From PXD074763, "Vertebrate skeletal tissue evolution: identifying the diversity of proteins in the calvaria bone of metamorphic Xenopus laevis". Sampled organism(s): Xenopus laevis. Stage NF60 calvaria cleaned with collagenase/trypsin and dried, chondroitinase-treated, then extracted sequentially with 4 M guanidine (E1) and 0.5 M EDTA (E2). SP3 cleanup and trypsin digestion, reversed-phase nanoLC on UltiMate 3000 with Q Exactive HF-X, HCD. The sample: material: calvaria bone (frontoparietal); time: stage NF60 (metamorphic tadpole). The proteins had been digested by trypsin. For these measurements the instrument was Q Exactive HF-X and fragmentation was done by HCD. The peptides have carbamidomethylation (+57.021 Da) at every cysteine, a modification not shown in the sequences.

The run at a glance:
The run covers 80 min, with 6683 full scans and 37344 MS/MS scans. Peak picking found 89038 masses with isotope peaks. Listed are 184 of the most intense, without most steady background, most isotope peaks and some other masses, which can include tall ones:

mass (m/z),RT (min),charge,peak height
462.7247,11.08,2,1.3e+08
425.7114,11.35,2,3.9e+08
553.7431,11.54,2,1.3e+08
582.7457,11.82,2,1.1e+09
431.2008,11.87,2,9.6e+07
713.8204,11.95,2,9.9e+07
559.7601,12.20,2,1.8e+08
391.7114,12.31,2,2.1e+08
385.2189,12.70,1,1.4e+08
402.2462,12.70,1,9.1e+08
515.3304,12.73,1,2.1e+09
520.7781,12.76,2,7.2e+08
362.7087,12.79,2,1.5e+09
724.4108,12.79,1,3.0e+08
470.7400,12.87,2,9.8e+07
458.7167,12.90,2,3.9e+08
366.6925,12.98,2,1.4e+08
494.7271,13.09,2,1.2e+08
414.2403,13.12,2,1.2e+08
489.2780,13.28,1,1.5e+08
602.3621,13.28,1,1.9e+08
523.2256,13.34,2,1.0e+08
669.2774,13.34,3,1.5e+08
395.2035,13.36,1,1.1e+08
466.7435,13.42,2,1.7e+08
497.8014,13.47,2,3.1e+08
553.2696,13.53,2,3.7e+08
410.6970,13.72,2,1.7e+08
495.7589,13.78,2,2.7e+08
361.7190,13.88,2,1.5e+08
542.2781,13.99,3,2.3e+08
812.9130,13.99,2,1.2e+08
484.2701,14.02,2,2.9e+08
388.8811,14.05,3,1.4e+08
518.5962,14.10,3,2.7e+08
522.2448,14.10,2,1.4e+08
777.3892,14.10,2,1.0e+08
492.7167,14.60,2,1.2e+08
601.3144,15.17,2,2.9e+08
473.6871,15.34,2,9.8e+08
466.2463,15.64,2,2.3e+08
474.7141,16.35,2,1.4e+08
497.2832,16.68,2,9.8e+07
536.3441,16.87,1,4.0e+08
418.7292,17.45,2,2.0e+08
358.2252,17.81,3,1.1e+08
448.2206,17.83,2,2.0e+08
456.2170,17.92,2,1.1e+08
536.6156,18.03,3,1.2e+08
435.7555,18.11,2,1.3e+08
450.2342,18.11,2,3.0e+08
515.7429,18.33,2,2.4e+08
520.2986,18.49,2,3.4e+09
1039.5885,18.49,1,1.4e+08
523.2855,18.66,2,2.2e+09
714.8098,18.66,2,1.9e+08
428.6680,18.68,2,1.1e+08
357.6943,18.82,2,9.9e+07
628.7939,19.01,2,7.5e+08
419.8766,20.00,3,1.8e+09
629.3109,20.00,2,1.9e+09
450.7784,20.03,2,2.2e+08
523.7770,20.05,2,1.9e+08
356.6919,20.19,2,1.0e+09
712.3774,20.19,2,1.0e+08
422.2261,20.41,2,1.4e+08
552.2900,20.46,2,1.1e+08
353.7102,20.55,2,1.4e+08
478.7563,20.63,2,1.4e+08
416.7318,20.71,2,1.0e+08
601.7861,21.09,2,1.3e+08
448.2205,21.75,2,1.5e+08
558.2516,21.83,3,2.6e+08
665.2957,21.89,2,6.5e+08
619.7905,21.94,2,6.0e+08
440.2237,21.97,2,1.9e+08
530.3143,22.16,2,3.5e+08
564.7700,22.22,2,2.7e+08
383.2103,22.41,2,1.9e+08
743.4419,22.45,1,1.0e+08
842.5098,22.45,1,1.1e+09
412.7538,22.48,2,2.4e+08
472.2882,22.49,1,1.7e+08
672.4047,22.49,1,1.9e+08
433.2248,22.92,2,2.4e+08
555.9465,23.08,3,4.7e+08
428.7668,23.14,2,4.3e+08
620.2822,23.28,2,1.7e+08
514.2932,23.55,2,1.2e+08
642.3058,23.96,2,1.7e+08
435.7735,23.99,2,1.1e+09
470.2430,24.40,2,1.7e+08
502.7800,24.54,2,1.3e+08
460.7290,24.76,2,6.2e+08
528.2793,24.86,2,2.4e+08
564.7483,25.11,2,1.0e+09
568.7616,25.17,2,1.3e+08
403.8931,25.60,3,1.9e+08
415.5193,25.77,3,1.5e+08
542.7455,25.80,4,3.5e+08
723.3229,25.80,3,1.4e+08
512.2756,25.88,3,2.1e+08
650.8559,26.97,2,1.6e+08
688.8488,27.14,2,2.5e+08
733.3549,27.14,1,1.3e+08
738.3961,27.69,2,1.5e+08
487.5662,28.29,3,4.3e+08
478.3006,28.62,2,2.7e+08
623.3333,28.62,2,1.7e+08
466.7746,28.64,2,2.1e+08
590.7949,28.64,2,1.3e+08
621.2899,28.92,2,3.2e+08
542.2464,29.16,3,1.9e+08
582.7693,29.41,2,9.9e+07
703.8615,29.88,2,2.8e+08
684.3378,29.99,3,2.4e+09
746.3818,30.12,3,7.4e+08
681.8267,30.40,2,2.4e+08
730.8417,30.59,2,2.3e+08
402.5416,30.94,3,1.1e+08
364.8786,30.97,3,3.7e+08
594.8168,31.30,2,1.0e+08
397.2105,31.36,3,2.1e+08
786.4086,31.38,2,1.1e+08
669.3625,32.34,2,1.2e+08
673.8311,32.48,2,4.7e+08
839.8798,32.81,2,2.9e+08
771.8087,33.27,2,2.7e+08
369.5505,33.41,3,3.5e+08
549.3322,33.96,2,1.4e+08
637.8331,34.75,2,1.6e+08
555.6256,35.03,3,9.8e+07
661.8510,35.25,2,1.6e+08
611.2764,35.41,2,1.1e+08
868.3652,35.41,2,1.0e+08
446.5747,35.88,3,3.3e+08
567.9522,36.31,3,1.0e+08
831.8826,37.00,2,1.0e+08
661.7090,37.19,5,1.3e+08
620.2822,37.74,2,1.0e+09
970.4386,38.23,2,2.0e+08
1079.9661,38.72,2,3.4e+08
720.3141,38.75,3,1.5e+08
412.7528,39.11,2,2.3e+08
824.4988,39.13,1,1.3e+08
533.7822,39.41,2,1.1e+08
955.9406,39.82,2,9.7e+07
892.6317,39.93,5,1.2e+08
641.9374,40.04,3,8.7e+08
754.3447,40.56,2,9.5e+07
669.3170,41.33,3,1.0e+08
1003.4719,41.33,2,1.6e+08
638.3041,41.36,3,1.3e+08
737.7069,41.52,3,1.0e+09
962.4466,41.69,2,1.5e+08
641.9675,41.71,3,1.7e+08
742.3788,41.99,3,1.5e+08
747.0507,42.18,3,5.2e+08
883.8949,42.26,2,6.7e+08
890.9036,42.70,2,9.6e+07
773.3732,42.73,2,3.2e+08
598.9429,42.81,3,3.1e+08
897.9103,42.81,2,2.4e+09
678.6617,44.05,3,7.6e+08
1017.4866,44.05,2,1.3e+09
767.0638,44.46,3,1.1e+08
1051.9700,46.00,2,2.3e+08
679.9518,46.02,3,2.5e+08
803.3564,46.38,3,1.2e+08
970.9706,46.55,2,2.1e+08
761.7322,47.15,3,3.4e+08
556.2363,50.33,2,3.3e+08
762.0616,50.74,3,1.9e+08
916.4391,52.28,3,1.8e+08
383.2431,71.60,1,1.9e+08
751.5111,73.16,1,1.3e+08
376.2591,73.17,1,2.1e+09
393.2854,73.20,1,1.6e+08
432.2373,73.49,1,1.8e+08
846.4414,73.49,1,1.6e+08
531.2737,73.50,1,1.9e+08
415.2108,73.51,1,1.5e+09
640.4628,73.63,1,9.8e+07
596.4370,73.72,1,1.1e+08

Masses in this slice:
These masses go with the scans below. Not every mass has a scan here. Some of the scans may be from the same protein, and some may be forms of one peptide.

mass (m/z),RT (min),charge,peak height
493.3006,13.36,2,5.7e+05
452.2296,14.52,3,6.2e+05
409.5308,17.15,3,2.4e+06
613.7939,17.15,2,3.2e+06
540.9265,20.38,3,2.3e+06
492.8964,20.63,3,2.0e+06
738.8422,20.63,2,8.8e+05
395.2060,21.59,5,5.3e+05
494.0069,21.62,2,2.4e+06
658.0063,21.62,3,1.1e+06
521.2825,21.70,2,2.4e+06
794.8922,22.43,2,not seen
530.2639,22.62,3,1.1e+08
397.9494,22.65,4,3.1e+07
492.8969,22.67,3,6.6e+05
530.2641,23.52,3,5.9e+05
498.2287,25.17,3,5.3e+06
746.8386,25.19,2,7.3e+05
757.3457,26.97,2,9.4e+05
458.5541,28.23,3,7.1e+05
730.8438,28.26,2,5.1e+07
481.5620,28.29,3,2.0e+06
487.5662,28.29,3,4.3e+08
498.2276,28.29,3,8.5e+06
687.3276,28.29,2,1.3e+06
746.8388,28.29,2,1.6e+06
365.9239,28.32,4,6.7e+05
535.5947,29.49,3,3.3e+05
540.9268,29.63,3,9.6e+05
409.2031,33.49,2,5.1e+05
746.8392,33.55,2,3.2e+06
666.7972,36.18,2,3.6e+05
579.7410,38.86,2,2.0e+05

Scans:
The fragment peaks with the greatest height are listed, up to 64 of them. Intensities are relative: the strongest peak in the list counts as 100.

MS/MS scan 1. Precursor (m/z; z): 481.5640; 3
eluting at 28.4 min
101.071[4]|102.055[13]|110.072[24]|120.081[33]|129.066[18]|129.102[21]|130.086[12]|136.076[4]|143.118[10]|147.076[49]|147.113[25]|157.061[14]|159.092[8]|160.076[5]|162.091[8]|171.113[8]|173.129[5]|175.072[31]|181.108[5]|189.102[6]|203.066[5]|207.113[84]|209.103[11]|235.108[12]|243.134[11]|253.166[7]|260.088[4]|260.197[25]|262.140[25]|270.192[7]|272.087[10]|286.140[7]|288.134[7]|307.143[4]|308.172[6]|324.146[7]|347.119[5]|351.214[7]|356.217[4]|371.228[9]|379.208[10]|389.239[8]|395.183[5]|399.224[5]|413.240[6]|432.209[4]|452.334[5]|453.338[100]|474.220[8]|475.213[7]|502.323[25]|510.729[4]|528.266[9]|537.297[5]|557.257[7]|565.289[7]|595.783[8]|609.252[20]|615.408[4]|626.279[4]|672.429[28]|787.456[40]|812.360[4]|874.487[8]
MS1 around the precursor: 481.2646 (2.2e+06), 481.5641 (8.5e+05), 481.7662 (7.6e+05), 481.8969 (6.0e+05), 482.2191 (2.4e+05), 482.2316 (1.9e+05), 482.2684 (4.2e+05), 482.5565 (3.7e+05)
Candidate: SFAVAHWST(-18.01)PDDK
Assignment confidence: very low
Other contenders: SFAVAHWS(-18.01)TPDDK - very low
From: Fetuin-B (fetub.L, A0A1L8GA27), if the peptide is right
Annotated peaks under the best match: 207.113 [a2], 120.081 [immonium F], 147.113 [y1], 262.140 [y2], 110.072 [immonium H], 129.102 [y1-H2O], 130.086 [y1-NH3], 235.108 [b2], 379.208 [internal-AVAH], 595.783 [y11-H2O²⁺], 474.220 [y4], 159.092 [immonium W], 288.134 [b3-H2O], 475.213 [y8-H2O²⁺], 557.257 [y5], 308.172 [internal-VAH], 395.183 [internal-AHW], 812.360 [y7-H2O], 626.279 [y6-H2O], 510.729 [y9-H2O²⁺]

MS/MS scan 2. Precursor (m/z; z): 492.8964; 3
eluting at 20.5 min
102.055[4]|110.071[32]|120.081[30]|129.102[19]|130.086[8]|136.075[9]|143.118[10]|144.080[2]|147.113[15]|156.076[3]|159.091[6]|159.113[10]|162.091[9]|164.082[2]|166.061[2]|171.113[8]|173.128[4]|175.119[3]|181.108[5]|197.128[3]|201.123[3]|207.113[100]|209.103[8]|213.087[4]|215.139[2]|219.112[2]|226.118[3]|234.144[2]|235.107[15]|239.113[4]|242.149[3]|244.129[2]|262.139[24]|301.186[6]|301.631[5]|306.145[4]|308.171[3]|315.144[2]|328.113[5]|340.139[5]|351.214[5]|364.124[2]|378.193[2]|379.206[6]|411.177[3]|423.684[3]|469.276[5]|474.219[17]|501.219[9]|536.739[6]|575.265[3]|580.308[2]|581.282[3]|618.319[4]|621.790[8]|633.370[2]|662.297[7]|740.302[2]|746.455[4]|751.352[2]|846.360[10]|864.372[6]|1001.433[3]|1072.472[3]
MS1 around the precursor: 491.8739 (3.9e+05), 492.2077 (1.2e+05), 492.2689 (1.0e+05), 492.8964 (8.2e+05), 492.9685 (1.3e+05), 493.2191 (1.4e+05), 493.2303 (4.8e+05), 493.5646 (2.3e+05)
Candidate: SFAVAHW(+15.99)STPDDK
Assignment confidence: fairly high
From: Fetuin-B (fetub.L, A0A1L8GA27)
Annotated peaks: 207.113 [a2], 110.071 [immonium H], 120.081 [immonium F], 262.139 [y2], 129.102 [y1-H2O], 474.219 [y4], 147.113 [y1], 235.107 [b2], 846.360 [y7-H2O], 143.118 [internal-AV-CO], 501.219 [y8²⁺], 171.113 [internal-AV], 209.103 [internal-AH], 130.086 [y1-NH3], 621.790 [y11²⁺], 662.297 [y6], 864.372 [y7], 159.091 [immonium W], 379.206 [internal-AVAH], 536.739 [y9²⁺], 181.108 [internal-AH-CO], 340.139 [internal-HW(+15.99)], 328.113 [internal-PDD], 306.145 [b3], 213.087 [internal-PD], 575.265 [y5], 411.177 [internal-AHW(+15.99)], 308.171 [internal-VAH], 1001.433 [y8], 242.149 [internal-AVA], 1072.472 [y9], 423.684 [y7-H2O²⁺], 219.112 [internal-FA], 244.129 [y2-H2O]

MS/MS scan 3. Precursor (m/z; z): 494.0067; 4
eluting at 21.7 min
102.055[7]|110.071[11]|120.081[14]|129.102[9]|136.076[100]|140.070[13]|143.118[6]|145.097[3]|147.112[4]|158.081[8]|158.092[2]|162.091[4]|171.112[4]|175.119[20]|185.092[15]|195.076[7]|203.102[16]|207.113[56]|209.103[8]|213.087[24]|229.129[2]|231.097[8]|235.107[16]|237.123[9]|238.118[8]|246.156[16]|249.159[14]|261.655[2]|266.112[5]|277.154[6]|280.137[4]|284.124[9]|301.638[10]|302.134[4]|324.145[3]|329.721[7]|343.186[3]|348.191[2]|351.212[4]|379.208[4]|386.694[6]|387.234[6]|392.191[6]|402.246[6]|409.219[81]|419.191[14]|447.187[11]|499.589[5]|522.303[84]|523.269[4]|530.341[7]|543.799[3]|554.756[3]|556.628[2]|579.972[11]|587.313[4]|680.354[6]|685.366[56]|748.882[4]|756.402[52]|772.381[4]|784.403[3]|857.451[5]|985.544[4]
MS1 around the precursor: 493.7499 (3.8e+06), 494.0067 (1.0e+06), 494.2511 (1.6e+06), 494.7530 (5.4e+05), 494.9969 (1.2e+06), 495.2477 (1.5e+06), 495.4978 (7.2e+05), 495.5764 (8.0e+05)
Candidate: SFAVAHWSTPDDKKVQR as its M+1 isotope
Assignment confidence: high
From: Fetuin-B (fetub.L, A0A1L8GA27)
Annotated peaks: 207.113 [a2], 175.119 [y1], 235.107 [b2], 120.081 [immonium F], 110.071 [immonium H], 579.972 [y15³⁺], 530.341 [y4], 329.721 [y5²⁺], 402.246 [y3], 680.354 [y11²⁺], 387.234 [y6²⁺], 499.589 [y12³⁺], 379.208 [internal-AVAH], 748.882 [y12²⁺], 523.269 [y13³⁺], 587.313 [y10²⁺], 985.544 [y8], 543.799 [y9²⁺], 784.403 [y13²⁺], 158.092 [y1-NH3]

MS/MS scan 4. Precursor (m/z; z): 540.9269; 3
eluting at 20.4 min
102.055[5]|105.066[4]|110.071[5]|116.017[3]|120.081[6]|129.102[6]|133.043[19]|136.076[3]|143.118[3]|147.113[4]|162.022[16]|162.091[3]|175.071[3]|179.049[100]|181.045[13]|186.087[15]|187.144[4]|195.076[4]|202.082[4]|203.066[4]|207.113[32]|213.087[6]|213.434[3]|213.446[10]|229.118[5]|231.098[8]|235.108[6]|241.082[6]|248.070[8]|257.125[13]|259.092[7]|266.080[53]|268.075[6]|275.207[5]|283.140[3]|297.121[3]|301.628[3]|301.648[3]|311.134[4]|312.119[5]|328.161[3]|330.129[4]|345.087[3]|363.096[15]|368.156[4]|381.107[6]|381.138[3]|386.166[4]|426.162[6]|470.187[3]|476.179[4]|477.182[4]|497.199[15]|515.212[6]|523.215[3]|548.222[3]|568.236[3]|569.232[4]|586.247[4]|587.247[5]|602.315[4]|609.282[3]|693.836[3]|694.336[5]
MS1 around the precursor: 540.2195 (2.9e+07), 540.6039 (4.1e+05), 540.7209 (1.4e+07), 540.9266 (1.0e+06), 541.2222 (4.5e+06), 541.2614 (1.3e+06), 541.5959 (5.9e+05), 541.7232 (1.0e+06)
Candidate: not identified

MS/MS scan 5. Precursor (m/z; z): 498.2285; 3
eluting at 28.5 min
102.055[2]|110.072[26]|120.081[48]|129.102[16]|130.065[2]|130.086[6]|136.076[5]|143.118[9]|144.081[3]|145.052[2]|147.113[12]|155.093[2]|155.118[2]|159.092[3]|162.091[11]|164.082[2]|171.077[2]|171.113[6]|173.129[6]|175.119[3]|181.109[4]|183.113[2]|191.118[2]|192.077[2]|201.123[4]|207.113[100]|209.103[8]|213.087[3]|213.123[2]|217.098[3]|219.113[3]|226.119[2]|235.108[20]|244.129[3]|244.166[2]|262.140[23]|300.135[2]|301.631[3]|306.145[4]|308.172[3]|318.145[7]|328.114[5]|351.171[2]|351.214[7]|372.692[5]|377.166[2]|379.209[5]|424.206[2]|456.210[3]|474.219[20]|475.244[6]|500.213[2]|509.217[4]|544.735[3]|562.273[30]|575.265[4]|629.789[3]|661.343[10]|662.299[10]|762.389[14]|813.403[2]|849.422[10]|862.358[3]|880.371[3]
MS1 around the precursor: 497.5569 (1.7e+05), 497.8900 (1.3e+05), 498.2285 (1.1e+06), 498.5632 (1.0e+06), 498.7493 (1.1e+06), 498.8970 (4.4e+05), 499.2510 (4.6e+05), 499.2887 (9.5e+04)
Relative to scan 2, the neutral mass is about 16.00 Da heavier. The peaks in common include scan 2's b2, b3, y1, y2, y4, y5 and y6. Moved by the same mass, divided by the ion's charge: that scan's y7 to 880.371, y8²⁺ to 509.217, y9²⁺ to 544.735, y11²⁺ to 629.789.
Candidate: SFAVAHW(+31.99)STPDDK
Assignment confidence: fairly high
From: Fetuin-B (fetub.L, A0A1L8GA27)
Annotated peaks: 207.113 [a2], 120.081 [immonium F], 110.072 [immonium H], 262.140 [y2], 474.219 [y4], 235.108 [b2], 129.102 [y1-H2O], 147.113 [y1], 662.299 [y6], 143.118 [internal-AV-CO], 209.103 [internal-AH], 171.113 [internal-AV], 130.086 [y1-NH3], 328.114 [internal-PDD], 379.209 [internal-AVAH], 575.265 [y5], 181.109 [internal-AH-CO], 509.217 [y8²⁺], 306.145 [b3], 629.789 [y11²⁺], 159.092 [immonium W], 244.129 [y2-H2O], 213.087 [internal-PD], 217.098 [b2-H2O], 544.735 [y9²⁺], 456.210 [y4-H2O], 308.172 [internal-VAH], 862.358 [y7-H2O], 219.113 [internal-FA], 880.371 [y7], 191.118 [internal-FA-CO], 377.166 [y3], 500.213 [y8-H2O²⁺]

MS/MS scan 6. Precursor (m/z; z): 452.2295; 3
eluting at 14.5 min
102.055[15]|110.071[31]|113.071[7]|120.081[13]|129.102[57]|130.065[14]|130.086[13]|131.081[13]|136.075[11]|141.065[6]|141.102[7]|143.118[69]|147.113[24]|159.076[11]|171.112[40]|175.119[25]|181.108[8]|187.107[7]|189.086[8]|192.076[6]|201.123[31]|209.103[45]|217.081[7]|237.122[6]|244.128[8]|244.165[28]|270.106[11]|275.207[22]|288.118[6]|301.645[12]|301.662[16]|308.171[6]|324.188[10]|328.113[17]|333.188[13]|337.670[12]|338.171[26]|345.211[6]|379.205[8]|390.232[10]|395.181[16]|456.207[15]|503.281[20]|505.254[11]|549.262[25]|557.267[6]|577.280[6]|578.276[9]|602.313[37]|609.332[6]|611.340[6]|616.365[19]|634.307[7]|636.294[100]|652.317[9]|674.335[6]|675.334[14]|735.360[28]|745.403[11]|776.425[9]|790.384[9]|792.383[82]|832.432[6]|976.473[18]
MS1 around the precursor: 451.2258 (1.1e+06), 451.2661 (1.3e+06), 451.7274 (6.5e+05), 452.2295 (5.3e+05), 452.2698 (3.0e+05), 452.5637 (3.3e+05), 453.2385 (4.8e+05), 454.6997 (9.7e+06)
Candidate: AVAHWSTPDDKK
Assignment confidence: high
From: Fetuin-B (fetub.L, A0A1L8GA27)
Annotated peaks: 143.118 [a2], 129.102 [y1-H2O], 171.112 [b2], 602.313 [y5], 110.071 [immonium H], 735.360 [b7-H2O], 147.113 [y1], 275.207 [y2], 976.473 [y8], 328.113 [internal-PDD], 395.181 [internal-AHW], 301.662 [y5²⁺], 456.207 [internal-PDDK], 130.086 [y1-NH3], 505.254 [y4], 390.232 [y3], 790.384 [y7], 652.317 [b6], 379.205 [b4], 244.128 [y4-H2O²⁺], 187.107 [y3-NH3²⁺], 634.307 [b6-H2O], 557.267 [y9²⁺], 308.171 [internal-VAH]

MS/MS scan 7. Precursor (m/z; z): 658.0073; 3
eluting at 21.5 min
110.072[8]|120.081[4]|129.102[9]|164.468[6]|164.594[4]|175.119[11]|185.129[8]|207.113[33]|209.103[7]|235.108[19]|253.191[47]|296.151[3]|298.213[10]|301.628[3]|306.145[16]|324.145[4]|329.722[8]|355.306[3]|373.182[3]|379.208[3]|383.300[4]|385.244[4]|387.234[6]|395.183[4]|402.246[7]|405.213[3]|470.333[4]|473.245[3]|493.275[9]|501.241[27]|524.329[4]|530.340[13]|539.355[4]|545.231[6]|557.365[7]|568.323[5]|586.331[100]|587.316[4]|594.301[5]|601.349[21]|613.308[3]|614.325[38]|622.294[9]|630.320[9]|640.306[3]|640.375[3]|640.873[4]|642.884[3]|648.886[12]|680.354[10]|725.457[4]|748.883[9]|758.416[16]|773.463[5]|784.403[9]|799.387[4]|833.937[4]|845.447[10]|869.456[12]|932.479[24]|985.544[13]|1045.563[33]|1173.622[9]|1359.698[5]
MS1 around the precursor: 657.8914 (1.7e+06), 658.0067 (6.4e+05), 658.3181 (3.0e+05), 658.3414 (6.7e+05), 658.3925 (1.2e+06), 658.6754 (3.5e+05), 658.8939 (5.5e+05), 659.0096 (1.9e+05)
Relative to scan 5, the neutral mass is about 479.34 Da heavier. Shared peaks include that scan's b2 and b3. Moved by the same mass, divided by the ion's charge: that scan's y7 to 1359.698 (y11 here), y8²⁺ to 748.883 (y12²⁺ here), y9²⁺ to 784.403 (y13²⁺ here), y11²⁺ to 869.456 (y15²⁺ here).
Candidate: SFAVAHWSTPDDKKVQR
Assignment confidence: high
From: Fetuin-B (fetub.L, A0A1L8GA27)
Annotated peaks: 207.113 [a2], 235.108 [b2], 306.145 [b3], 985.544 [y8], 530.340 [y4], 869.456 [y15²⁺], 175.119 [y1], 680.354 [y11²⁺], 1173.622 [y10], 493.275 [y8²⁺], 784.403 [y13²⁺], 748.883 [y12²⁺], 110.072 [immonium H], 329.722 [y5²⁺], 402.246 [y3], 387.234 [y6²⁺], 773.463 [y6], 1359.698 [y11], 833.937 [y14²⁺], 395.183 [internal-AHW], 799.387 [b7], 587.316 [y10²⁺], 120.081 [immonium F], 379.208 [internal-AVAH], 613.308 [b6], 405.213 [b4]

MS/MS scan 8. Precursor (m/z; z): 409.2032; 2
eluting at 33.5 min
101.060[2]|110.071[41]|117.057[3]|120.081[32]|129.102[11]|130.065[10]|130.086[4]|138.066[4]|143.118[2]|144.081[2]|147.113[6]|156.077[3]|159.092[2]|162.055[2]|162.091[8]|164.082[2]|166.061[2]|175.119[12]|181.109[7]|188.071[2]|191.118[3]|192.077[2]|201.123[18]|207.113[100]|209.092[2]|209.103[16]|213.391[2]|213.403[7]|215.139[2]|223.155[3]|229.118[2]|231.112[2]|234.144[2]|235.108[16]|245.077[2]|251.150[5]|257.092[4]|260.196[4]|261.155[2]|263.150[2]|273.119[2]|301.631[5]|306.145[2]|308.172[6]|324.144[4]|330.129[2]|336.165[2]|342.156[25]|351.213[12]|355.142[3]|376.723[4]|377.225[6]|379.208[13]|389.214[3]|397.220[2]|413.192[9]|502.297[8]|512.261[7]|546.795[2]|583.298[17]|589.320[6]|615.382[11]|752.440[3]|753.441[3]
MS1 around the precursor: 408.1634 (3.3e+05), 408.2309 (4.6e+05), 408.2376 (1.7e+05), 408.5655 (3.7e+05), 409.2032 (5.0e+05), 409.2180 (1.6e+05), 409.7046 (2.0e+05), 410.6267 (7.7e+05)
Relative to scan 2, the neutral mass is about 659.28 Da lighter. The peaks in common include that scan's b2 and b3. Shifted by that mass: scan 2's y8 to 342.156 (y2 here), y9 to 413.192 (y3 here).
Candidate: SFAVAHW
Assignment confidence: fairly high
From: Fetuin-B (fetub.L, A0A1L8GA27)
Annotated peaks: 207.113 [a2], 110.071 [immonium H], 120.081 [immonium F], 342.156 [y2], 583.298 [y5], 235.108 [b2], 209.103 [internal-AH], 379.208 [internal-AVAH], 413.192 [y3], 512.261 [y4], 181.109 [internal-AH-CO], 308.172 [internal-VAH], 324.144 [y2-H2O], 159.092 [immonium W], 306.145 [b3]

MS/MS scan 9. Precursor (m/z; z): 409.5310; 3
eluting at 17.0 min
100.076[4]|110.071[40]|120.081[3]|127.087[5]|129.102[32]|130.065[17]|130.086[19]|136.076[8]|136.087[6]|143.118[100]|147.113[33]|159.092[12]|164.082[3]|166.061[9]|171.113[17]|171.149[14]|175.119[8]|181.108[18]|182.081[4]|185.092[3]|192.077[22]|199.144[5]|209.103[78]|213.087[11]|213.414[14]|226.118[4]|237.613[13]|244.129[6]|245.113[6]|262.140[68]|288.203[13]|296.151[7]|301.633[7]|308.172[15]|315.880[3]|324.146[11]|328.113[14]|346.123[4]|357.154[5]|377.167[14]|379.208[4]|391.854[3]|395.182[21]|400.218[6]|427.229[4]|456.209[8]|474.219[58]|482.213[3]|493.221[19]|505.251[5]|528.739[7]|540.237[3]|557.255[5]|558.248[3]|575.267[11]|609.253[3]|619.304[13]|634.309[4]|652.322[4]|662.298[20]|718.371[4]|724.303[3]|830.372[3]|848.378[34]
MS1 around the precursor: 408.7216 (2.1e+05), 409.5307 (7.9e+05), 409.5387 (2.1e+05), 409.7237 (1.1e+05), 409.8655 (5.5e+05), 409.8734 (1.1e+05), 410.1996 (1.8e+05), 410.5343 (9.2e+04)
Relative to scan 6, the neutral mass is about 128.10 Da lighter. Recurring here: scan 6's b2, b4, b6 and y1. Shifted by that mass, divided by the ion's charge: that scan's y3 to 262.140 (y2 here), y4 to 377.167 (y3 here), y5 to 474.219 (y4 here), y5²⁺ to 237.613 (y4²⁺ here), y7 to 662.298 (y6 here).
Candidate: AVAHWSTPDDK
Assignment confidence: high
From: Fetuin-B (fetub.L, A0A1L8GA27)
Annotated peaks: 143.118 [a2], 209.103 [internal-AH], 262.140 [y2], 474.219 [y4], 110.071 [immonium H], 848.378 [y7], 147.113 [y1], 129.102 [y1-H2O], 395.182 [internal-AHW], 662.298 [y6], 493.221 [y8²⁺], 130.086 [y1-NH3], 181.108 [internal-AH-CO], 171.113 [b2], 308.172 [internal-VAH], 328.113 [internal-PDD], 377.167 [y3], 237.613 [y4²⁺], 159.092 [immonium W], 575.267 [y5], 213.087 [internal-PD], 324.146 [internal-HW], 456.209 [y4-H2O], 296.151 [internal-HW-CO], 528.739 [y9²⁺], 244.129 [y2-H2O], 245.113 [y2-NH3], 557.255 [y5-H2O], 634.309 [b6-H2O], 652.322 [b6], 379.208 [b4], 830.372 [y7-H2O], 185.092 [internal-PD-CO], 482.213 [internal-AHWS]

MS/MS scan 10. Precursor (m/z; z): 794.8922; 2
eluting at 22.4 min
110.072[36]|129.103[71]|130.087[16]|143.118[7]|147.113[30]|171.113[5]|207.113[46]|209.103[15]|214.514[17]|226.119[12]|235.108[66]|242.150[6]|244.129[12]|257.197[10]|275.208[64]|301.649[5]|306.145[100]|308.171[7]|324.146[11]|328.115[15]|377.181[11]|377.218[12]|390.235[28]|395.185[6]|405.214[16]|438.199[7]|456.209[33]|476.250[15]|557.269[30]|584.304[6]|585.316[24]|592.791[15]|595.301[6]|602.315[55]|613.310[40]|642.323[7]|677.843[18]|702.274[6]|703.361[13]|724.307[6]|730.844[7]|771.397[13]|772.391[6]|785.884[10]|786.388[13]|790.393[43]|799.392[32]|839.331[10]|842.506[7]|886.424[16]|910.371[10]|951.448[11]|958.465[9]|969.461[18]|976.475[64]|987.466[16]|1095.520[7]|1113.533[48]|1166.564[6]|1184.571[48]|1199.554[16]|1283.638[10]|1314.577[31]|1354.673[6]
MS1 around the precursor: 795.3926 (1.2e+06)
Compared with scan 6, this peptide measures about 234.10 Da heavier. The peaks in common include that scan's y1, y2, y3, y5, y7, y8 and y9²⁺. Moved by the same mass: that scan's b2 to 405.214 (b4 here), b4 to 613.310 (b6 here), b6 to 886.424 (b8 here).
Candidate: SFAVAHWSTPDDKK
Assignment confidence: high
From: Fetuin-B (fetub.L, A0A1L8GA27)
Annotated peaks: 306.145 [b3], 129.103 [y1-H2O], 235.108 [b2], 976.475 [y8], 275.208 [y2], 602.315 [y5], 1113.533 [y9], 1184.571 [y10], 207.113 [a2], 790.393 [y7], 613.310 [b6], 110.072 [immonium H], 456.209 [internal-PDDK], 799.392 [b7], 1314.577 [b12], 147.113 [y1], 557.269 [y9²⁺], 390.235 [y3], 585.316 [a6], 677.843 [y12²⁺], 969.461 [b9-H2O], 405.214 [b4], 987.466 [b9], 1199.554 [b11], 886.424 [b8], 130.087 [y1-NH3], 328.115 [internal-PDD], 476.250 [b5], 592.791 [y10²⁺], 209.103 [internal-AH], 786.388 [p-H2O²⁺ M+1], 771.397 [a7], 703.361 [y6], 244.129 [internal-DK], 377.218 [a4], 324.146 [internal-HW], 1283.638 [y11], 785.884 [p-H2O²⁺], 257.197 [y2-H2O], 958.465 [y8-H2O], 308.171 [internal-VAH], 642.323 [y11²⁺], 1095.520 [y9-H2O], 143.118 [internal-AV-CO], 1354.673 [y12], 242.150 [internal-AVA], 395.185 [internal-AHW], 584.304 [y5-H2O], 772.391 [y7-H2O], 1166.564 [y10-H2O], 595.301 [b6-H2O], 171.113 [internal-AV]

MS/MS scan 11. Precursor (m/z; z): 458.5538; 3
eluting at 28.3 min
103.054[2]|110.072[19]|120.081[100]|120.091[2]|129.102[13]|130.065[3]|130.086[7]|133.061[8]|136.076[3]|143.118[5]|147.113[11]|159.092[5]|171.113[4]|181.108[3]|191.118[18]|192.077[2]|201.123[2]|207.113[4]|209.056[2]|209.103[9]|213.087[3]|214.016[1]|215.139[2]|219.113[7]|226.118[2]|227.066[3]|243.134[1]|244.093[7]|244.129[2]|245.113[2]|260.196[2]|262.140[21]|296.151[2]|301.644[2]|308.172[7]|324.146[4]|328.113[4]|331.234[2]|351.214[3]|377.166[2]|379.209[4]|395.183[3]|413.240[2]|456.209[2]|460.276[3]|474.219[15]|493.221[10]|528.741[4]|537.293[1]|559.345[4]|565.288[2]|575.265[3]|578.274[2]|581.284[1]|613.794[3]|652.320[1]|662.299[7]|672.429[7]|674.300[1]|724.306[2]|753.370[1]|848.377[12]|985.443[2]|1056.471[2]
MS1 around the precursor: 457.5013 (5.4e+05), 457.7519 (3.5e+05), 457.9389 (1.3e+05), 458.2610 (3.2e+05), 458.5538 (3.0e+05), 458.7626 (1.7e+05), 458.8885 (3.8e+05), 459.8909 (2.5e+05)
Relative to scan 9, the neutral mass is about 147.07 Da heavier. The peaks in common include that scan's y2, y3, y4, y5, y6, y7, y8²⁺ and y9²⁺.
Candidate: FAVAHWSTPDDK
Assignment confidence: high
From: Fetuin-B (fetub.L, A0A1L8GA27)
Annotated peaks: 120.081 [immonium F], 262.140 [y2], 110.072 [immonium H], 191.118 [a2], 474.219 [y4], 129.102 [y1-H2O], 848.377 [y7], 147.113 [y1], 493.221 [y8²⁺], 209.103 [internal-AH], 308.172 [internal-VAH], 662.299 [y6], 130.086 [y1-NH3], 219.113 [b2], 143.118 [internal-AV-CO], 159.092 [immonium W], 379.209 [internal-AVAH], 528.741 [y9²⁺], 171.113 [internal-AV], 328.113 [internal-PDD], 324.146 [internal-HW], 613.794 [y11²⁺], 213.087 [internal-PD], 575.265 [y5], 181.108 [internal-AH-CO], 395.183 [internal-AHW], 296.151 [internal-HW-CO], 456.209 [y4-H2O], 578.274 [y10²⁺], 244.129 [y2-H2O], 985.443 [y8], 245.113 [y2-NH3], 1056.471 [y9], 377.166 [y3]

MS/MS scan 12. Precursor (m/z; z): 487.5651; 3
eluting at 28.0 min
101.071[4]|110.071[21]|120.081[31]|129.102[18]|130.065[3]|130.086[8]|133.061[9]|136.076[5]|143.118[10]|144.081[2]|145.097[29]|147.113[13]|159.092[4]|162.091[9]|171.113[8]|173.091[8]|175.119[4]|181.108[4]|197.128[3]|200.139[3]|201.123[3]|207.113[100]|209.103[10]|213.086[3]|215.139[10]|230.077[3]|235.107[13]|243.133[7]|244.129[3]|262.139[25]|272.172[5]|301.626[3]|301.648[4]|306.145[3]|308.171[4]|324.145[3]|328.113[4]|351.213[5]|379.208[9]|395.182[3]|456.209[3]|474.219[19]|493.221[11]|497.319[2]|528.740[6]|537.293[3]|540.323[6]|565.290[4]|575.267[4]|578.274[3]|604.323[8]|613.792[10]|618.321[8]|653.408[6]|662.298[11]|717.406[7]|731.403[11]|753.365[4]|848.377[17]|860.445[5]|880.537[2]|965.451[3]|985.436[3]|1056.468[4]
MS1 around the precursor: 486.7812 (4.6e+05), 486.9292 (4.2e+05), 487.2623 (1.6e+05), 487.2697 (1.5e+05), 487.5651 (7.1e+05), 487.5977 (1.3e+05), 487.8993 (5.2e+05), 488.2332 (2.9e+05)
Compared with scan 2, this peptide measures about 15.99 Da lighter. The peaks in common include scan 2's b2, b3, y1, y2, y4, y5 and y6. Shifted by that mass, divided by the ion's charge: that scan's y7 to 848.377, y8 to 985.436, y8²⁺ to 493.221, y9 to 1056.468, y9²⁺ to 528.740.
Candidate: SFAVAHWSTPDDK
Assignment confidence: high
From: Fetuin-B (fetub.L, A0A1L8GA27)
Annotated peaks: 207.113 [a2], 120.081 [immonium F], 262.139 [y2], 110.071 [immonium H], 474.219 [y4], 129.102 [y1-H2O], 848.377 [y7], 147.113 [y1], 235.107 [b2], 493.221 [y8²⁺], 662.298 [y6], 613.792 [y11²⁺], 209.103 [internal-AH], 143.118 [internal-AV-CO], 379.208 [internal-AVAH], 130.086 [y1-NH3], 171.113 [internal-AV], 528.740 [y9²⁺], 308.171 [internal-VAH], 328.113 [internal-PDD], 1056.468 [y9], 575.267 [y5], 159.092 [immonium W], 181.108 [internal-AH-CO], 213.086 [internal-PD], 324.145 [internal-HW], 578.274 [y10²⁺], 985.436 [y8], 244.129 [y2-H2O], 395.182 [internal-AHW], 306.145 [b3], 456.209 [y4-H2O]

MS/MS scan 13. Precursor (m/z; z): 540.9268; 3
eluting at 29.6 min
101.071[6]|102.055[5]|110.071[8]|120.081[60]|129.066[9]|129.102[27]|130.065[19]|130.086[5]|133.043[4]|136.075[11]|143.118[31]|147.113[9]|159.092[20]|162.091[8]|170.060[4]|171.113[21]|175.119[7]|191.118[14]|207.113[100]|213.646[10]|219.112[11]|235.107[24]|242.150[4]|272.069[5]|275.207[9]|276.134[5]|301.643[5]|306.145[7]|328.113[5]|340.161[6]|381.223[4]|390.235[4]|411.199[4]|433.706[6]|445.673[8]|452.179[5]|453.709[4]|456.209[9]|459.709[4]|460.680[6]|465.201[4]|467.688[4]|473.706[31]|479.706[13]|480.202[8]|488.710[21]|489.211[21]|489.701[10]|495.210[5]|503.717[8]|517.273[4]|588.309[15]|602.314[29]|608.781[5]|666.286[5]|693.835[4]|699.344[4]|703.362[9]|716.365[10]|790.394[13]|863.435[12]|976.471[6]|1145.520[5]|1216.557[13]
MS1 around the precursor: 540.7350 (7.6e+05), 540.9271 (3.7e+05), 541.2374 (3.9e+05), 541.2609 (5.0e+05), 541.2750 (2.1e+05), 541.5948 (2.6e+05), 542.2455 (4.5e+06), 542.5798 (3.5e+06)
Relative to scan 10, this peptide measures about 31.99 Da heavier. Shared peaks include scan 10's b2, b3, y1, y2, y3, y5, y6 and y7. Shifted by that mass, divided by the ion's charge: that scan's y9 to 1145.520, y10 to 1216.557, y10²⁺ to 608.781, y12²⁺ to 693.835.
Candidate: SFAVAHW(+31.99)STPDDKK
Assignment confidence: low
From: Fetuin-B (fetub.L, A0A1L8GA27), if the peptide is right
Annotated peaks: 207.113 [a2], 120.081 [immonium F], 143.118 [internal-AV-CO], 602.314 [y5], 129.102 [y1-H2O], 235.107 [b2], 171.113 [internal-AV], 159.092 [immonium W], 191.118 [internal-FA-CO], 1216.557 [y10], 790.394 [y7], 219.112 [internal-FA], 275.207 [y2], 147.113 [y1], 703.362 [y6], 456.209 [internal-PDDK], 110.071 [immonium H], 306.145 [b3], 1145.520 [y9], 130.086 [y1-NH3], 328.113 [internal-PDD], 608.781 [y10²⁺], 459.709 [b8²⁺], 242.150 [internal-AVA], 390.235 [y3], 693.835 [y12²⁺]

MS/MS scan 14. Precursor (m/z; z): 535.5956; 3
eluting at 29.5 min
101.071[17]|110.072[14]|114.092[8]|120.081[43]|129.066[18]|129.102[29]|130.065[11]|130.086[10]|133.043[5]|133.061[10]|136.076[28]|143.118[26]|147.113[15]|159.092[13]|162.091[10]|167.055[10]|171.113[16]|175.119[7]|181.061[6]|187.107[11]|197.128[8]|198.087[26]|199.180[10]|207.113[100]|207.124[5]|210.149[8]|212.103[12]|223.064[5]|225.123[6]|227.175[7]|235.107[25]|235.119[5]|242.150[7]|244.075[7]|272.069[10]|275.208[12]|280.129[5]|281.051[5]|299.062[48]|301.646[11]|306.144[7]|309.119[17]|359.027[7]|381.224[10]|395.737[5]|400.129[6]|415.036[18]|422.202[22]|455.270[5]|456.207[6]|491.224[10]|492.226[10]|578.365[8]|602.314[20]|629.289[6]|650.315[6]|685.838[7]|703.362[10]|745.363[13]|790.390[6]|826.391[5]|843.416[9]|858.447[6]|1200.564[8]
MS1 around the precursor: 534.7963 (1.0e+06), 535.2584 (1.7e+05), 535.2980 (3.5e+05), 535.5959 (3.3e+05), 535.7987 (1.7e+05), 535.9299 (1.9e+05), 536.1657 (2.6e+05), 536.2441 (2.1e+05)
Candidate: SFAVAHW(+15.99)STPDDKK
Assignment confidence: low
Other contenders: SFAVAH(+15.99)WSTPDDKK - very low
From: Fetuin-B (fetub.L, A0A1L8GA27), if the peptide is right
Annotated peaks under the best match: 207.113 [a2], 120.081 [immonium F], 129.102 [y1-H2O], 235.107 [b2], 602.314 [y5], 147.113 [y1], 110.072 [immonium H], 159.092 [immonium W], 275.208 [y2], 187.107 [y3-NH3²⁺], 130.086 [y1-NH3], 703.362 [y6], 1200.564 [y10], 306.144 [b3], 242.150 [internal-AVA], 685.838 [y12²⁺], 456.207 [internal-PDDK], 790.390 [y7], 650.315 [y11²⁺]

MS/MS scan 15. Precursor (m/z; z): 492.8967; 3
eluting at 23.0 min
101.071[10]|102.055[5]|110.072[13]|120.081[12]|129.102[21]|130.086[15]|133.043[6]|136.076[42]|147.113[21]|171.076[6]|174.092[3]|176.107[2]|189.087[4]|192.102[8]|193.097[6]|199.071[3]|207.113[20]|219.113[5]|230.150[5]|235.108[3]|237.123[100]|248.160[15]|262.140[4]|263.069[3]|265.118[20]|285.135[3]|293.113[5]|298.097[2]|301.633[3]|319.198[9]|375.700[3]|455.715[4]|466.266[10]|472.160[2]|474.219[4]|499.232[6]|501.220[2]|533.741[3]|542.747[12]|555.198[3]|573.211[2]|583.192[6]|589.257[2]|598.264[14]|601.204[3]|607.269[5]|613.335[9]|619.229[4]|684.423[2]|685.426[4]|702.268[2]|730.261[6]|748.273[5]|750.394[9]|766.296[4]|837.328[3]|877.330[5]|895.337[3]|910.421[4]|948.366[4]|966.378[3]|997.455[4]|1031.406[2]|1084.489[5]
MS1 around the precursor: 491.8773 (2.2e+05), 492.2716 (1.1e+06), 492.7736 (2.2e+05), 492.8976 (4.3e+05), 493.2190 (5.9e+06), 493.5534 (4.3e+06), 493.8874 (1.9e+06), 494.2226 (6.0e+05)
Candidate: SFAVAHW(+15.99)STPDDK
Assignment confidence: low
Other contenders: SFAVAH(+15.99)WSTPDDK - very low
From: Fetuin-B (fetub.L, A0A1L8GA27), if the peptide is right
Annotated peaks under the best match: 147.113 [y1], 129.102 [y1-H2O], 207.113 [a2], 130.086 [y1-NH3], 110.072 [immonium H], 120.081 [immonium F], 474.219 [y4], 189.087 [y3²⁺], 262.140 [y2], 235.108 [b2], 501.220 [y8²⁺]

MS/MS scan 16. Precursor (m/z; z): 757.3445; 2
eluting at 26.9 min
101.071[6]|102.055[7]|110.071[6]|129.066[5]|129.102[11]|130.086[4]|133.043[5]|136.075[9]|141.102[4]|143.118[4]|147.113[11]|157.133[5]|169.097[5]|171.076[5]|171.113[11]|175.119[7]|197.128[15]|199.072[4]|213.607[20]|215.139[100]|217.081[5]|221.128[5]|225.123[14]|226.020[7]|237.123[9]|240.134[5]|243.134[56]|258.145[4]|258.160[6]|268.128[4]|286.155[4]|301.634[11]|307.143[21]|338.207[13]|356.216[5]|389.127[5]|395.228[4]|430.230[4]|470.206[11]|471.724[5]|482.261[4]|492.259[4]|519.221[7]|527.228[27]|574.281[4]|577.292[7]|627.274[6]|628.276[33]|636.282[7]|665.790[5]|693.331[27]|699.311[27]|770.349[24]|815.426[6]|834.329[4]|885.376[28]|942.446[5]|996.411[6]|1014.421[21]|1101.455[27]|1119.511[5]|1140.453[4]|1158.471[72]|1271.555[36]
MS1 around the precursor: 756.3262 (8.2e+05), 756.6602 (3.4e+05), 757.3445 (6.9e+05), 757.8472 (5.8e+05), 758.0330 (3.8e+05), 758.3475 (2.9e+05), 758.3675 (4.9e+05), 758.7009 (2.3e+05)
Candidate: EILGSEDAATGYCK
Assignment confidence: high
From: Fetuin-B (fetub.L, A0A1L8GA27)
Annotated peaks: 215.139 [a2], 1158.471 [y11], 243.134 [b2], 1271.555 [y12], 628.276 [y5], 885.376 [y8], 1101.455 [y10], 699.311 [y6], 527.228 [y4], 770.349 [y7], 307.143 [y2], 1014.421 [y9], 225.123 [b2-H2O], 338.207 [b3-H2O], 129.102 [y1-H2O], 470.206 [y3], 147.113 [y1], 171.113 [internal-LG], 136.075 [immonium Y], 102.055 [a1], 636.282 [y12²⁺], 996.411 [y9-H2O], 627.274 [y12-H2O²⁺], 240.134 [internal-LGS-H2O], 133.043 [immonium C(cam)], 389.127 [internal-GSED], 217.081 [internal-SE], 356.216 [b3], 1140.453 [y11-H2O], 199.072 [internal-SE-H2O], 258.145 [internal-LGS], 130.086 [y1-NH3], 482.261 [b5-H2O], 395.228 [b4-H2O], 143.118 [internal-LG-CO]

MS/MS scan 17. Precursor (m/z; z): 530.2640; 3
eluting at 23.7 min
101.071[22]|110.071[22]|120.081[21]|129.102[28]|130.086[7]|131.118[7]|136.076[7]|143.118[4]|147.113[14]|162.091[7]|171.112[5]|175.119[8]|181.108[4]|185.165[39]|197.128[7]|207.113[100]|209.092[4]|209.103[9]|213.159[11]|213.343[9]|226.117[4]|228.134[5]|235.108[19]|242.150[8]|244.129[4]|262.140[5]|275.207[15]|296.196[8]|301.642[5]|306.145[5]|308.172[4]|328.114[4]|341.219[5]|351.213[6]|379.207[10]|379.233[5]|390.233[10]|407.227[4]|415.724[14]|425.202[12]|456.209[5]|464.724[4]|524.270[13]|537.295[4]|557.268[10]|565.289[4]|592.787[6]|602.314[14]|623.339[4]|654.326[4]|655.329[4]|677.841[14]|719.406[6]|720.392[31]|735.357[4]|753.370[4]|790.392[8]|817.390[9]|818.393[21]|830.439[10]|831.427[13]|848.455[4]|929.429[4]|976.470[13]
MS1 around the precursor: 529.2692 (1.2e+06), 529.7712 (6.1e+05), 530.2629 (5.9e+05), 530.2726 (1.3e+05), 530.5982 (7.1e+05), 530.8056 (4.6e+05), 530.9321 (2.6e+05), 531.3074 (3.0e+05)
The same neutral mass as scan 10, in a different charge state. Recurring here: scan 10's y2, y3, y5, y7, y8, y9²⁺, y10²⁺ and y12²⁺.
Candidate: SFAVAHWSTPDDKK
Assignment confidence: high
From: Fetuin-B (fetub.L, A0A1L8GA27)
Annotated peaks: 207.113 [a2], 129.102 [y1-H2O], 110.071 [immonium H], 120.081 [immonium F], 235.108 [b2], 275.207 [y2], 602.314 [y5], 147.113 [y1], 677.841 [y12²⁺], 976.470 [y8], 557.268 [y9²⁺], 390.233 [y3], 379.207 [internal-AVAH], 209.103 [internal-AH], 242.150 [internal-AVA], 790.392 [y7], 130.086 [y1-NH3], 592.787 [y10²⁺], 456.209 [internal-PDDK], 306.145 [b3], 171.112 [internal-AV], 143.118 [internal-AV-CO], 328.114 [internal-PDD], 308.172 [internal-VAH], 181.108 [internal-AH-CO], 244.129 [y4-H2O²⁺]

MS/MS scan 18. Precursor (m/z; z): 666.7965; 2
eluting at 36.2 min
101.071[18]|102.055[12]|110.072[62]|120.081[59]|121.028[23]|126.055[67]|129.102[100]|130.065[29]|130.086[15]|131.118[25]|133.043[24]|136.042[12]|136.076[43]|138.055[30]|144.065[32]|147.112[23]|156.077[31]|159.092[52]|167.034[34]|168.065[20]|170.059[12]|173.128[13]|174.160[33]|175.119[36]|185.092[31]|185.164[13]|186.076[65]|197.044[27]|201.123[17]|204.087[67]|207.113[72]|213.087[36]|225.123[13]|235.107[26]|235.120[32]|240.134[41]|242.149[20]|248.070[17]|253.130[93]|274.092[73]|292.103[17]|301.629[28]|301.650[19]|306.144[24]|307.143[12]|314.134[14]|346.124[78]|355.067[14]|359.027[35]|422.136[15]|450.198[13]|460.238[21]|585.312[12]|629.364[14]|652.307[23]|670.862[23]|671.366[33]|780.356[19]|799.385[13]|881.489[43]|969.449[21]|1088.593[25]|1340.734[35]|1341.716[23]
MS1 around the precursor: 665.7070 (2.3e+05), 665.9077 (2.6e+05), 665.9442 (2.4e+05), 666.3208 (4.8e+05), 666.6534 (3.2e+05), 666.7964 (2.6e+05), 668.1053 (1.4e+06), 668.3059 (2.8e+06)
Candidate: no confident match

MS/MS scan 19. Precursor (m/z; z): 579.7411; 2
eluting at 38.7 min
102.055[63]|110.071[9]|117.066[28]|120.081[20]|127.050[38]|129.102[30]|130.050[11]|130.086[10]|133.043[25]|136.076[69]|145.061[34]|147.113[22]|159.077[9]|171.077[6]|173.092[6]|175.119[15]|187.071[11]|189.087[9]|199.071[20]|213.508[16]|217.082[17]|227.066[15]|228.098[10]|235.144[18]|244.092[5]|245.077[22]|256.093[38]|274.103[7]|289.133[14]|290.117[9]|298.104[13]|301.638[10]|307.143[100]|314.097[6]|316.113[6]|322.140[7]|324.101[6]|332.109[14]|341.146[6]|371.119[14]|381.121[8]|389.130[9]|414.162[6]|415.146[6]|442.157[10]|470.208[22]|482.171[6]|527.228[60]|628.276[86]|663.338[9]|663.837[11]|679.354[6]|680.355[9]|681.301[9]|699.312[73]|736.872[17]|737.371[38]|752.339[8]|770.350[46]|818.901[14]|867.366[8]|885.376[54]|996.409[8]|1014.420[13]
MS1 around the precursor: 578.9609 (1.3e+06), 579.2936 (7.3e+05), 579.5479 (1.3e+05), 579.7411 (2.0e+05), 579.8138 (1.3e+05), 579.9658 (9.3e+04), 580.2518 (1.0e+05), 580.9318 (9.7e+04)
Compared with scan 16, this peptide measures about 355.21 Da lighter. The peaks in common include that scan's y2, y3, y4, y5, y6, y7, y8 and y9.
Candidate: GSEDAATGYCK
Assignment confidence: high
From: Fetuin-B (fetub.L, A0A1L8GA27)
Annotated peaks: 307.143 [y2], 628.276 [y5], 699.312 [y6], 136.076 [immonium Y], 102.055 [immonium E], 527.228 [y4], 885.376 [y8], 770.350 [y7], 127.050 [b2-H2O], 256.093 [b3-H2O], 145.061 [b2], 129.102 [y1-H2O], 117.066 [a2], 133.043 [immonium C(cam)], 470.208 [y3], 147.113 [y1], 245.077 [internal-ED], 199.071 [internal-SE-H2O], 217.082 [internal-SE], 227.066 [internal-ED-H2O], 371.119 [b4-H2O], 332.109 [internal-SED], 289.133 [y2-H2O], 1014.420 [y9], 298.104 [internal-EDA-H2O], 187.071 [internal-DA], 130.086 [y1-NH3], 442.157 [b5-H2O], 189.087 [internal-SE-CO], 159.077 [internal-TG], 681.301 [y6-H2O], 389.130 [b4], 290.117 [y2-NH3], 381.121 [internal-GYC], 752.339 [y7-H2O], 867.366 [y8-H2O], 996.409 [y9-H2O], 322.140 [internal-TGY], 274.103 [b3], 314.097 [internal-SED-H2O], 482.171 [internal-TGYC], 173.092 [internal-AT], 324.101 [internal-YC], 316.113 [internal-EDA]

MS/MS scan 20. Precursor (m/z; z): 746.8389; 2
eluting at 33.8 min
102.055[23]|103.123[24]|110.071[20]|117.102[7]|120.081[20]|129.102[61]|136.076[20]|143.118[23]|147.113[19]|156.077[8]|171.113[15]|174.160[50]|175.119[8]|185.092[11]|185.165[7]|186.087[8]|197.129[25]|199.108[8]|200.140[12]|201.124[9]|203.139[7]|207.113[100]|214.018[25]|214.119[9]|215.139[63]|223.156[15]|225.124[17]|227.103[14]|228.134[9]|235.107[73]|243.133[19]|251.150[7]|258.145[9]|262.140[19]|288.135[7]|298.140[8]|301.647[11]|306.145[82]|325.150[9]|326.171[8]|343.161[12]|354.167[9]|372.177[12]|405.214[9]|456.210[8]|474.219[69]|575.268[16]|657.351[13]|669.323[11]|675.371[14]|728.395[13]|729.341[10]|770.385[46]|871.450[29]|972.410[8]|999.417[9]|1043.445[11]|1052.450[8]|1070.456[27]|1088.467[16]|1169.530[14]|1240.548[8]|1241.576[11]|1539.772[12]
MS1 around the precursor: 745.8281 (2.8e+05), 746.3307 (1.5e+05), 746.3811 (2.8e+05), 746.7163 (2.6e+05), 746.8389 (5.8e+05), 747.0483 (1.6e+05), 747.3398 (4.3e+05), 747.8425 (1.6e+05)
The same neutral mass as scan 5, in a different charge state, but 5 min later. The peaks in common include scan 5's b2, b3, y1, y2, y4 and y5.
Candidate: SFAVAHW(+31.99)STPDDK
Assignment confidence: fairly high
From: Fetuin-B (fetub.L, A0A1L8GA27)
Annotated peaks: 207.113 [a2], 306.145 [b3], 235.107 [b2], 474.219 [y4], 129.102 [y1-H2O], 1070.456 [y9-H2O], 143.118 [internal-AV-CO], 110.071 [immonium H], 120.081 [immonium F], 262.140 [y2], 147.113 [y1], 1088.467 [y9], 575.268 [y5], 171.113 [internal-AV], 1169.530 [y10-H2O], 999.417 [y8-H2O], 405.214 [b4], 1240.548 [y11-H2O], 456.210 [y4-H2O], 199.108 [internal-TP], 288.135 [b3-H2O]

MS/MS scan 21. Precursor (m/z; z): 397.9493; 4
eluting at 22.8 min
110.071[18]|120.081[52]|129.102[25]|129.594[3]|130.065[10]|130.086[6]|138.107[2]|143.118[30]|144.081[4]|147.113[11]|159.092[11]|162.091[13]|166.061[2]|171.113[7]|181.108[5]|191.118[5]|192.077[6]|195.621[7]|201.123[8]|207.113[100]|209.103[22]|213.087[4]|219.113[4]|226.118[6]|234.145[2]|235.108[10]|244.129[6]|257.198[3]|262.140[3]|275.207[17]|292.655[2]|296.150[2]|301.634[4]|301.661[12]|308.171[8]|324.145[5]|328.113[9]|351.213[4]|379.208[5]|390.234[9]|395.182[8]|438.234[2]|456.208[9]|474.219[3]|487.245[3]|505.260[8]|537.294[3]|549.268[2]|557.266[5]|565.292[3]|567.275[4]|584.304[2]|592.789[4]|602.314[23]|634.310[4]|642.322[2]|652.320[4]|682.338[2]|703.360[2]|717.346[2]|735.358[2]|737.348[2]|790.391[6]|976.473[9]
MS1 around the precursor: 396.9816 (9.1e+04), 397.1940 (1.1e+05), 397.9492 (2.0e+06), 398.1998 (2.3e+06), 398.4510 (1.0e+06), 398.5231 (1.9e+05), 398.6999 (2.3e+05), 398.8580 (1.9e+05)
The same neutral mass as scan 10, in a different charge state and at about the same time. Recurring here: scan 10's y3, y5, y6, y7, y8, y9²⁺, y10²⁺ and y11²⁺.
Candidate: SFAVAHWSTPDDKK
Assignment confidence: high
From: Fetuin-B (fetub.L, A0A1L8GA27)
Annotated peaks: 207.113 [a2], 120.081 [immonium F], 143.118 [internal-AV-CO], 129.102 [y1-H2O], 602.314 [y5], 209.103 [internal-AH], 110.071 [immonium H], 275.207 [y2], 301.661 [y5²⁺], 147.113 [y1], 159.092 [immonium W], 235.108 [b2], 456.208 [internal-PDDK], 390.234 [y3], 976.473 [y8], 328.113 [internal-PDD], 308.171 [internal-VAH], 395.182 [internal-AHW], 505.260 [y4], 171.113 [internal-AV], 195.621 [y3²⁺], 130.086 [y1-NH3], 790.391 [y7], 244.129 [y4-H2O²⁺], 181.108 [internal-AH-CO], 379.208 [internal-AVAH], 324.145 [internal-HW], 191.118 [internal-FA-CO], 557.266 [y9²⁺], 213.087 [internal-PD], 592.789 [y10²⁺], 219.113 [internal-FA], 129.594 [y2-NH3²⁺], 257.198 [y2-H2O], 292.655 [y5-H2O²⁺], 703.360 [y6], 584.304 [y5-H2O], 296.150 [internal-HW-CO], 642.322 [y11²⁺], 138.107 [y2²⁺]

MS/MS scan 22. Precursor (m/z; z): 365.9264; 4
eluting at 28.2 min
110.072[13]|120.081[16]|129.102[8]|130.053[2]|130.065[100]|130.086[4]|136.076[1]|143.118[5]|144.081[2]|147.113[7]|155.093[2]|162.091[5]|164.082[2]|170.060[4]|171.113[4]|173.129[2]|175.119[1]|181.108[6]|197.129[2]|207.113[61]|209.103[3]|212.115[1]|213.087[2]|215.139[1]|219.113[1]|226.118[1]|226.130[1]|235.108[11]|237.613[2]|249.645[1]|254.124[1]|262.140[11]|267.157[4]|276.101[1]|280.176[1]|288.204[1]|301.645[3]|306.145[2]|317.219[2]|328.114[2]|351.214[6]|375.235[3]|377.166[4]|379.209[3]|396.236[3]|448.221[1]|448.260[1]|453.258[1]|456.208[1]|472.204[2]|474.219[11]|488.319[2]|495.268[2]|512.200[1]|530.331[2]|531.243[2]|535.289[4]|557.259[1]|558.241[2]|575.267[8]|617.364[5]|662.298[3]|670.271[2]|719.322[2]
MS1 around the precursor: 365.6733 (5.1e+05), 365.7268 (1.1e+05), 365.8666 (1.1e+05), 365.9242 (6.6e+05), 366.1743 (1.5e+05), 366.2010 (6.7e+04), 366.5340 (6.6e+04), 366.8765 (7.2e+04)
Same neutral mass as scan 12, at another charge and at about the same time. Recurring here: scan 12's b2, b3, y1, y2, y4, y5 and y6.
Candidate: SFAVAHWSTPDDK
Assignment confidence: high
From: Fetuin-B (fetub.L, A0A1L8GA27)
Annotated peaks: 207.113 [a2], 120.081 [immonium F], 110.072 [immonium H], 262.140 [y2], 235.108 [b2], 474.219 [y4], 575.267 [y5], 129.102 [y1-H2O], 147.113 [y1], 181.108 [internal-AH-CO], 143.118 [internal-AV-CO], 377.166 [y3], 130.086 [y1-NH3], 171.113 [internal-AV], 209.103 [internal-AH], 662.298 [y6], 379.209 [internal-AVAH], 306.145 [b3], 328.114 [internal-PDD], 237.613 [y4²⁺], 558.241 [y5-NH3], 213.087 [internal-PD], 557.259 [y5-H2O], 456.208 [y4-H2O], 219.113 [internal-FA]

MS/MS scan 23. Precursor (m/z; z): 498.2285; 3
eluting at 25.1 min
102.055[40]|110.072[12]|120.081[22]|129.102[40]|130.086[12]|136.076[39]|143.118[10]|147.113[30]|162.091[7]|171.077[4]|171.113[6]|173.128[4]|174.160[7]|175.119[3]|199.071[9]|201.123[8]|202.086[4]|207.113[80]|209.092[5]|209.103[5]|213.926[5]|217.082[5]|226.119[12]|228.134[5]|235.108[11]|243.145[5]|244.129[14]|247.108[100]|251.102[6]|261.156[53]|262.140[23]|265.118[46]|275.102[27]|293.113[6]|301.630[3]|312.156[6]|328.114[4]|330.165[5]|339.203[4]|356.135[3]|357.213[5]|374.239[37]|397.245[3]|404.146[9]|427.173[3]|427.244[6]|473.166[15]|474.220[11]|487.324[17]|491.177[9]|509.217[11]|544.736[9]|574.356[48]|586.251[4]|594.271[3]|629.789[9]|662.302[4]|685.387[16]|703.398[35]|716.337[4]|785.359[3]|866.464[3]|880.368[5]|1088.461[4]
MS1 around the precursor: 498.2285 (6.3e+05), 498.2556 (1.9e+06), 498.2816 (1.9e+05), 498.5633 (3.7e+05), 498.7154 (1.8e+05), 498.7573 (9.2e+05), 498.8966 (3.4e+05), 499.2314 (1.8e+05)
The same precursor as scan 5, but 3 min earlier. Recurring here: scan 5's y1, y2, y4, y6, y7, y8²⁺, y9²⁺ and y11²⁺.
Candidate: SFAVAHW(+31.99)STPDDK
Assignment confidence: fairly high
From: Fetuin-B (fetub.L, A0A1L8GA27)
Annotated peaks: 207.113 [a2], 129.102 [y1-H2O], 147.113 [y1], 262.140 [y2], 120.081 [immonium F], 244.129 [y2-H2O], 130.086 [y1-NH3], 110.072 [immonium H], 235.108 [b2], 509.217 [y8²⁺], 474.220 [y4], 544.736 [y9²⁺], 629.789 [y11²⁺], 880.368 [y7], 1088.461 [y9], 328.114 [internal-PDD], 662.302 [y6], 427.173 [internal-AHW(+31.99)], 594.271 [y10²⁺]

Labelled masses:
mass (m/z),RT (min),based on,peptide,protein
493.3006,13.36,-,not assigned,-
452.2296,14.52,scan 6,AVAHWSTPDDKK,fetub.L
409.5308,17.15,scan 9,AVAHWSTPDDK,fetub.L
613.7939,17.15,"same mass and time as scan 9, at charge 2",AVAHWSTPDDK,fetub.L
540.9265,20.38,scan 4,not assigned,-
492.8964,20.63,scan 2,SFAVAHW(+15.99)STPDDK,fetub.L
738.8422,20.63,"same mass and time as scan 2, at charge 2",SFAVAHW(+15.99)STPDDK,fetub.L
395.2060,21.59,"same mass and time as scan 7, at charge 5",SFAVAHWSTPDDKKVQR,fetub.L
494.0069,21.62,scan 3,SFAVAHWSTPDDKKVQR as its M+1 isotope,fetub.L
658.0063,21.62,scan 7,SFAVAHWSTPDDKKVQR,fetub.L
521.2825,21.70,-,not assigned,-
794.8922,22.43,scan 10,SFAVAHWSTPDDKK,fetub.L
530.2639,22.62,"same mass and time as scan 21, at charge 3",SFAVAHWSTPDDKK,fetub.L
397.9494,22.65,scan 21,SFAVAHWSTPDDKK,fetub.L
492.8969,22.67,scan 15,SFAVAHW(+15.99)STPDDK (only a guess),"fetub.L, if the peptide is right"
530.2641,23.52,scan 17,SFAVAHWSTPDDKK,fetub.L
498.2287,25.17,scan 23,SFAVAHW(+31.99)STPDDK,fetub.L
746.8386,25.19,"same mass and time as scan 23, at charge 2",SFAVAHW(+31.99)STPDDK,fetub.L
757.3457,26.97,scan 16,EILGSEDAATGYCK,fetub.L
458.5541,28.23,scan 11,FAVAHWSTPDDK,fetub.L
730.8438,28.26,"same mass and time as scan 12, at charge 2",SFAVAHWSTPDDK,fetub.L
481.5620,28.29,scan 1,SFAVAHWST(-18.01)PDDK (only a guess),"fetub.L, if the peptide is right"
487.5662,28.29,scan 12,SFAVAHWSTPDDK,fetub.L
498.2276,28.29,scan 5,SFAVAHW(+31.99)STPDDK,fetub.L
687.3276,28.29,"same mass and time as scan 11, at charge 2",FAVAHWSTPDDK,fetub.L
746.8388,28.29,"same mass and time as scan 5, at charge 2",SFAVAHW(+31.99)STPDDK,fetub.L
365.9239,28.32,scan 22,SFAVAHWSTPDDK,fetub.L
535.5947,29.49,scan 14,SFAVAHW(+15.99)STPDDKK (only a guess),"fetub.L, if the peptide is right"
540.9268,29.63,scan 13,SFAVAHW(+31.99)STPDDKK (uncertain),"fetub.L, if the peptide is right"
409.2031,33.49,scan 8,SFAVAHW,fetub.L
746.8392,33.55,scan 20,SFAVAHW(+31.99)STPDDK,fetub.L
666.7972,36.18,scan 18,not assigned,-
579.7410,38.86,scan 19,GSEDAATGYCK,fetub.L

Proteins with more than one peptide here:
- Scans 2, 3, 5, 6, 7, 8, 9, 10, 11, 12, 16, 17, 19, 20, 21, 22 and 23: 9 peptides of Fetuin-B (fetub.L, A0A1L8GA27). These scans cover residues 225-255 of its 429 residues. Scans 1, 13, 14 and 15 may belong here too.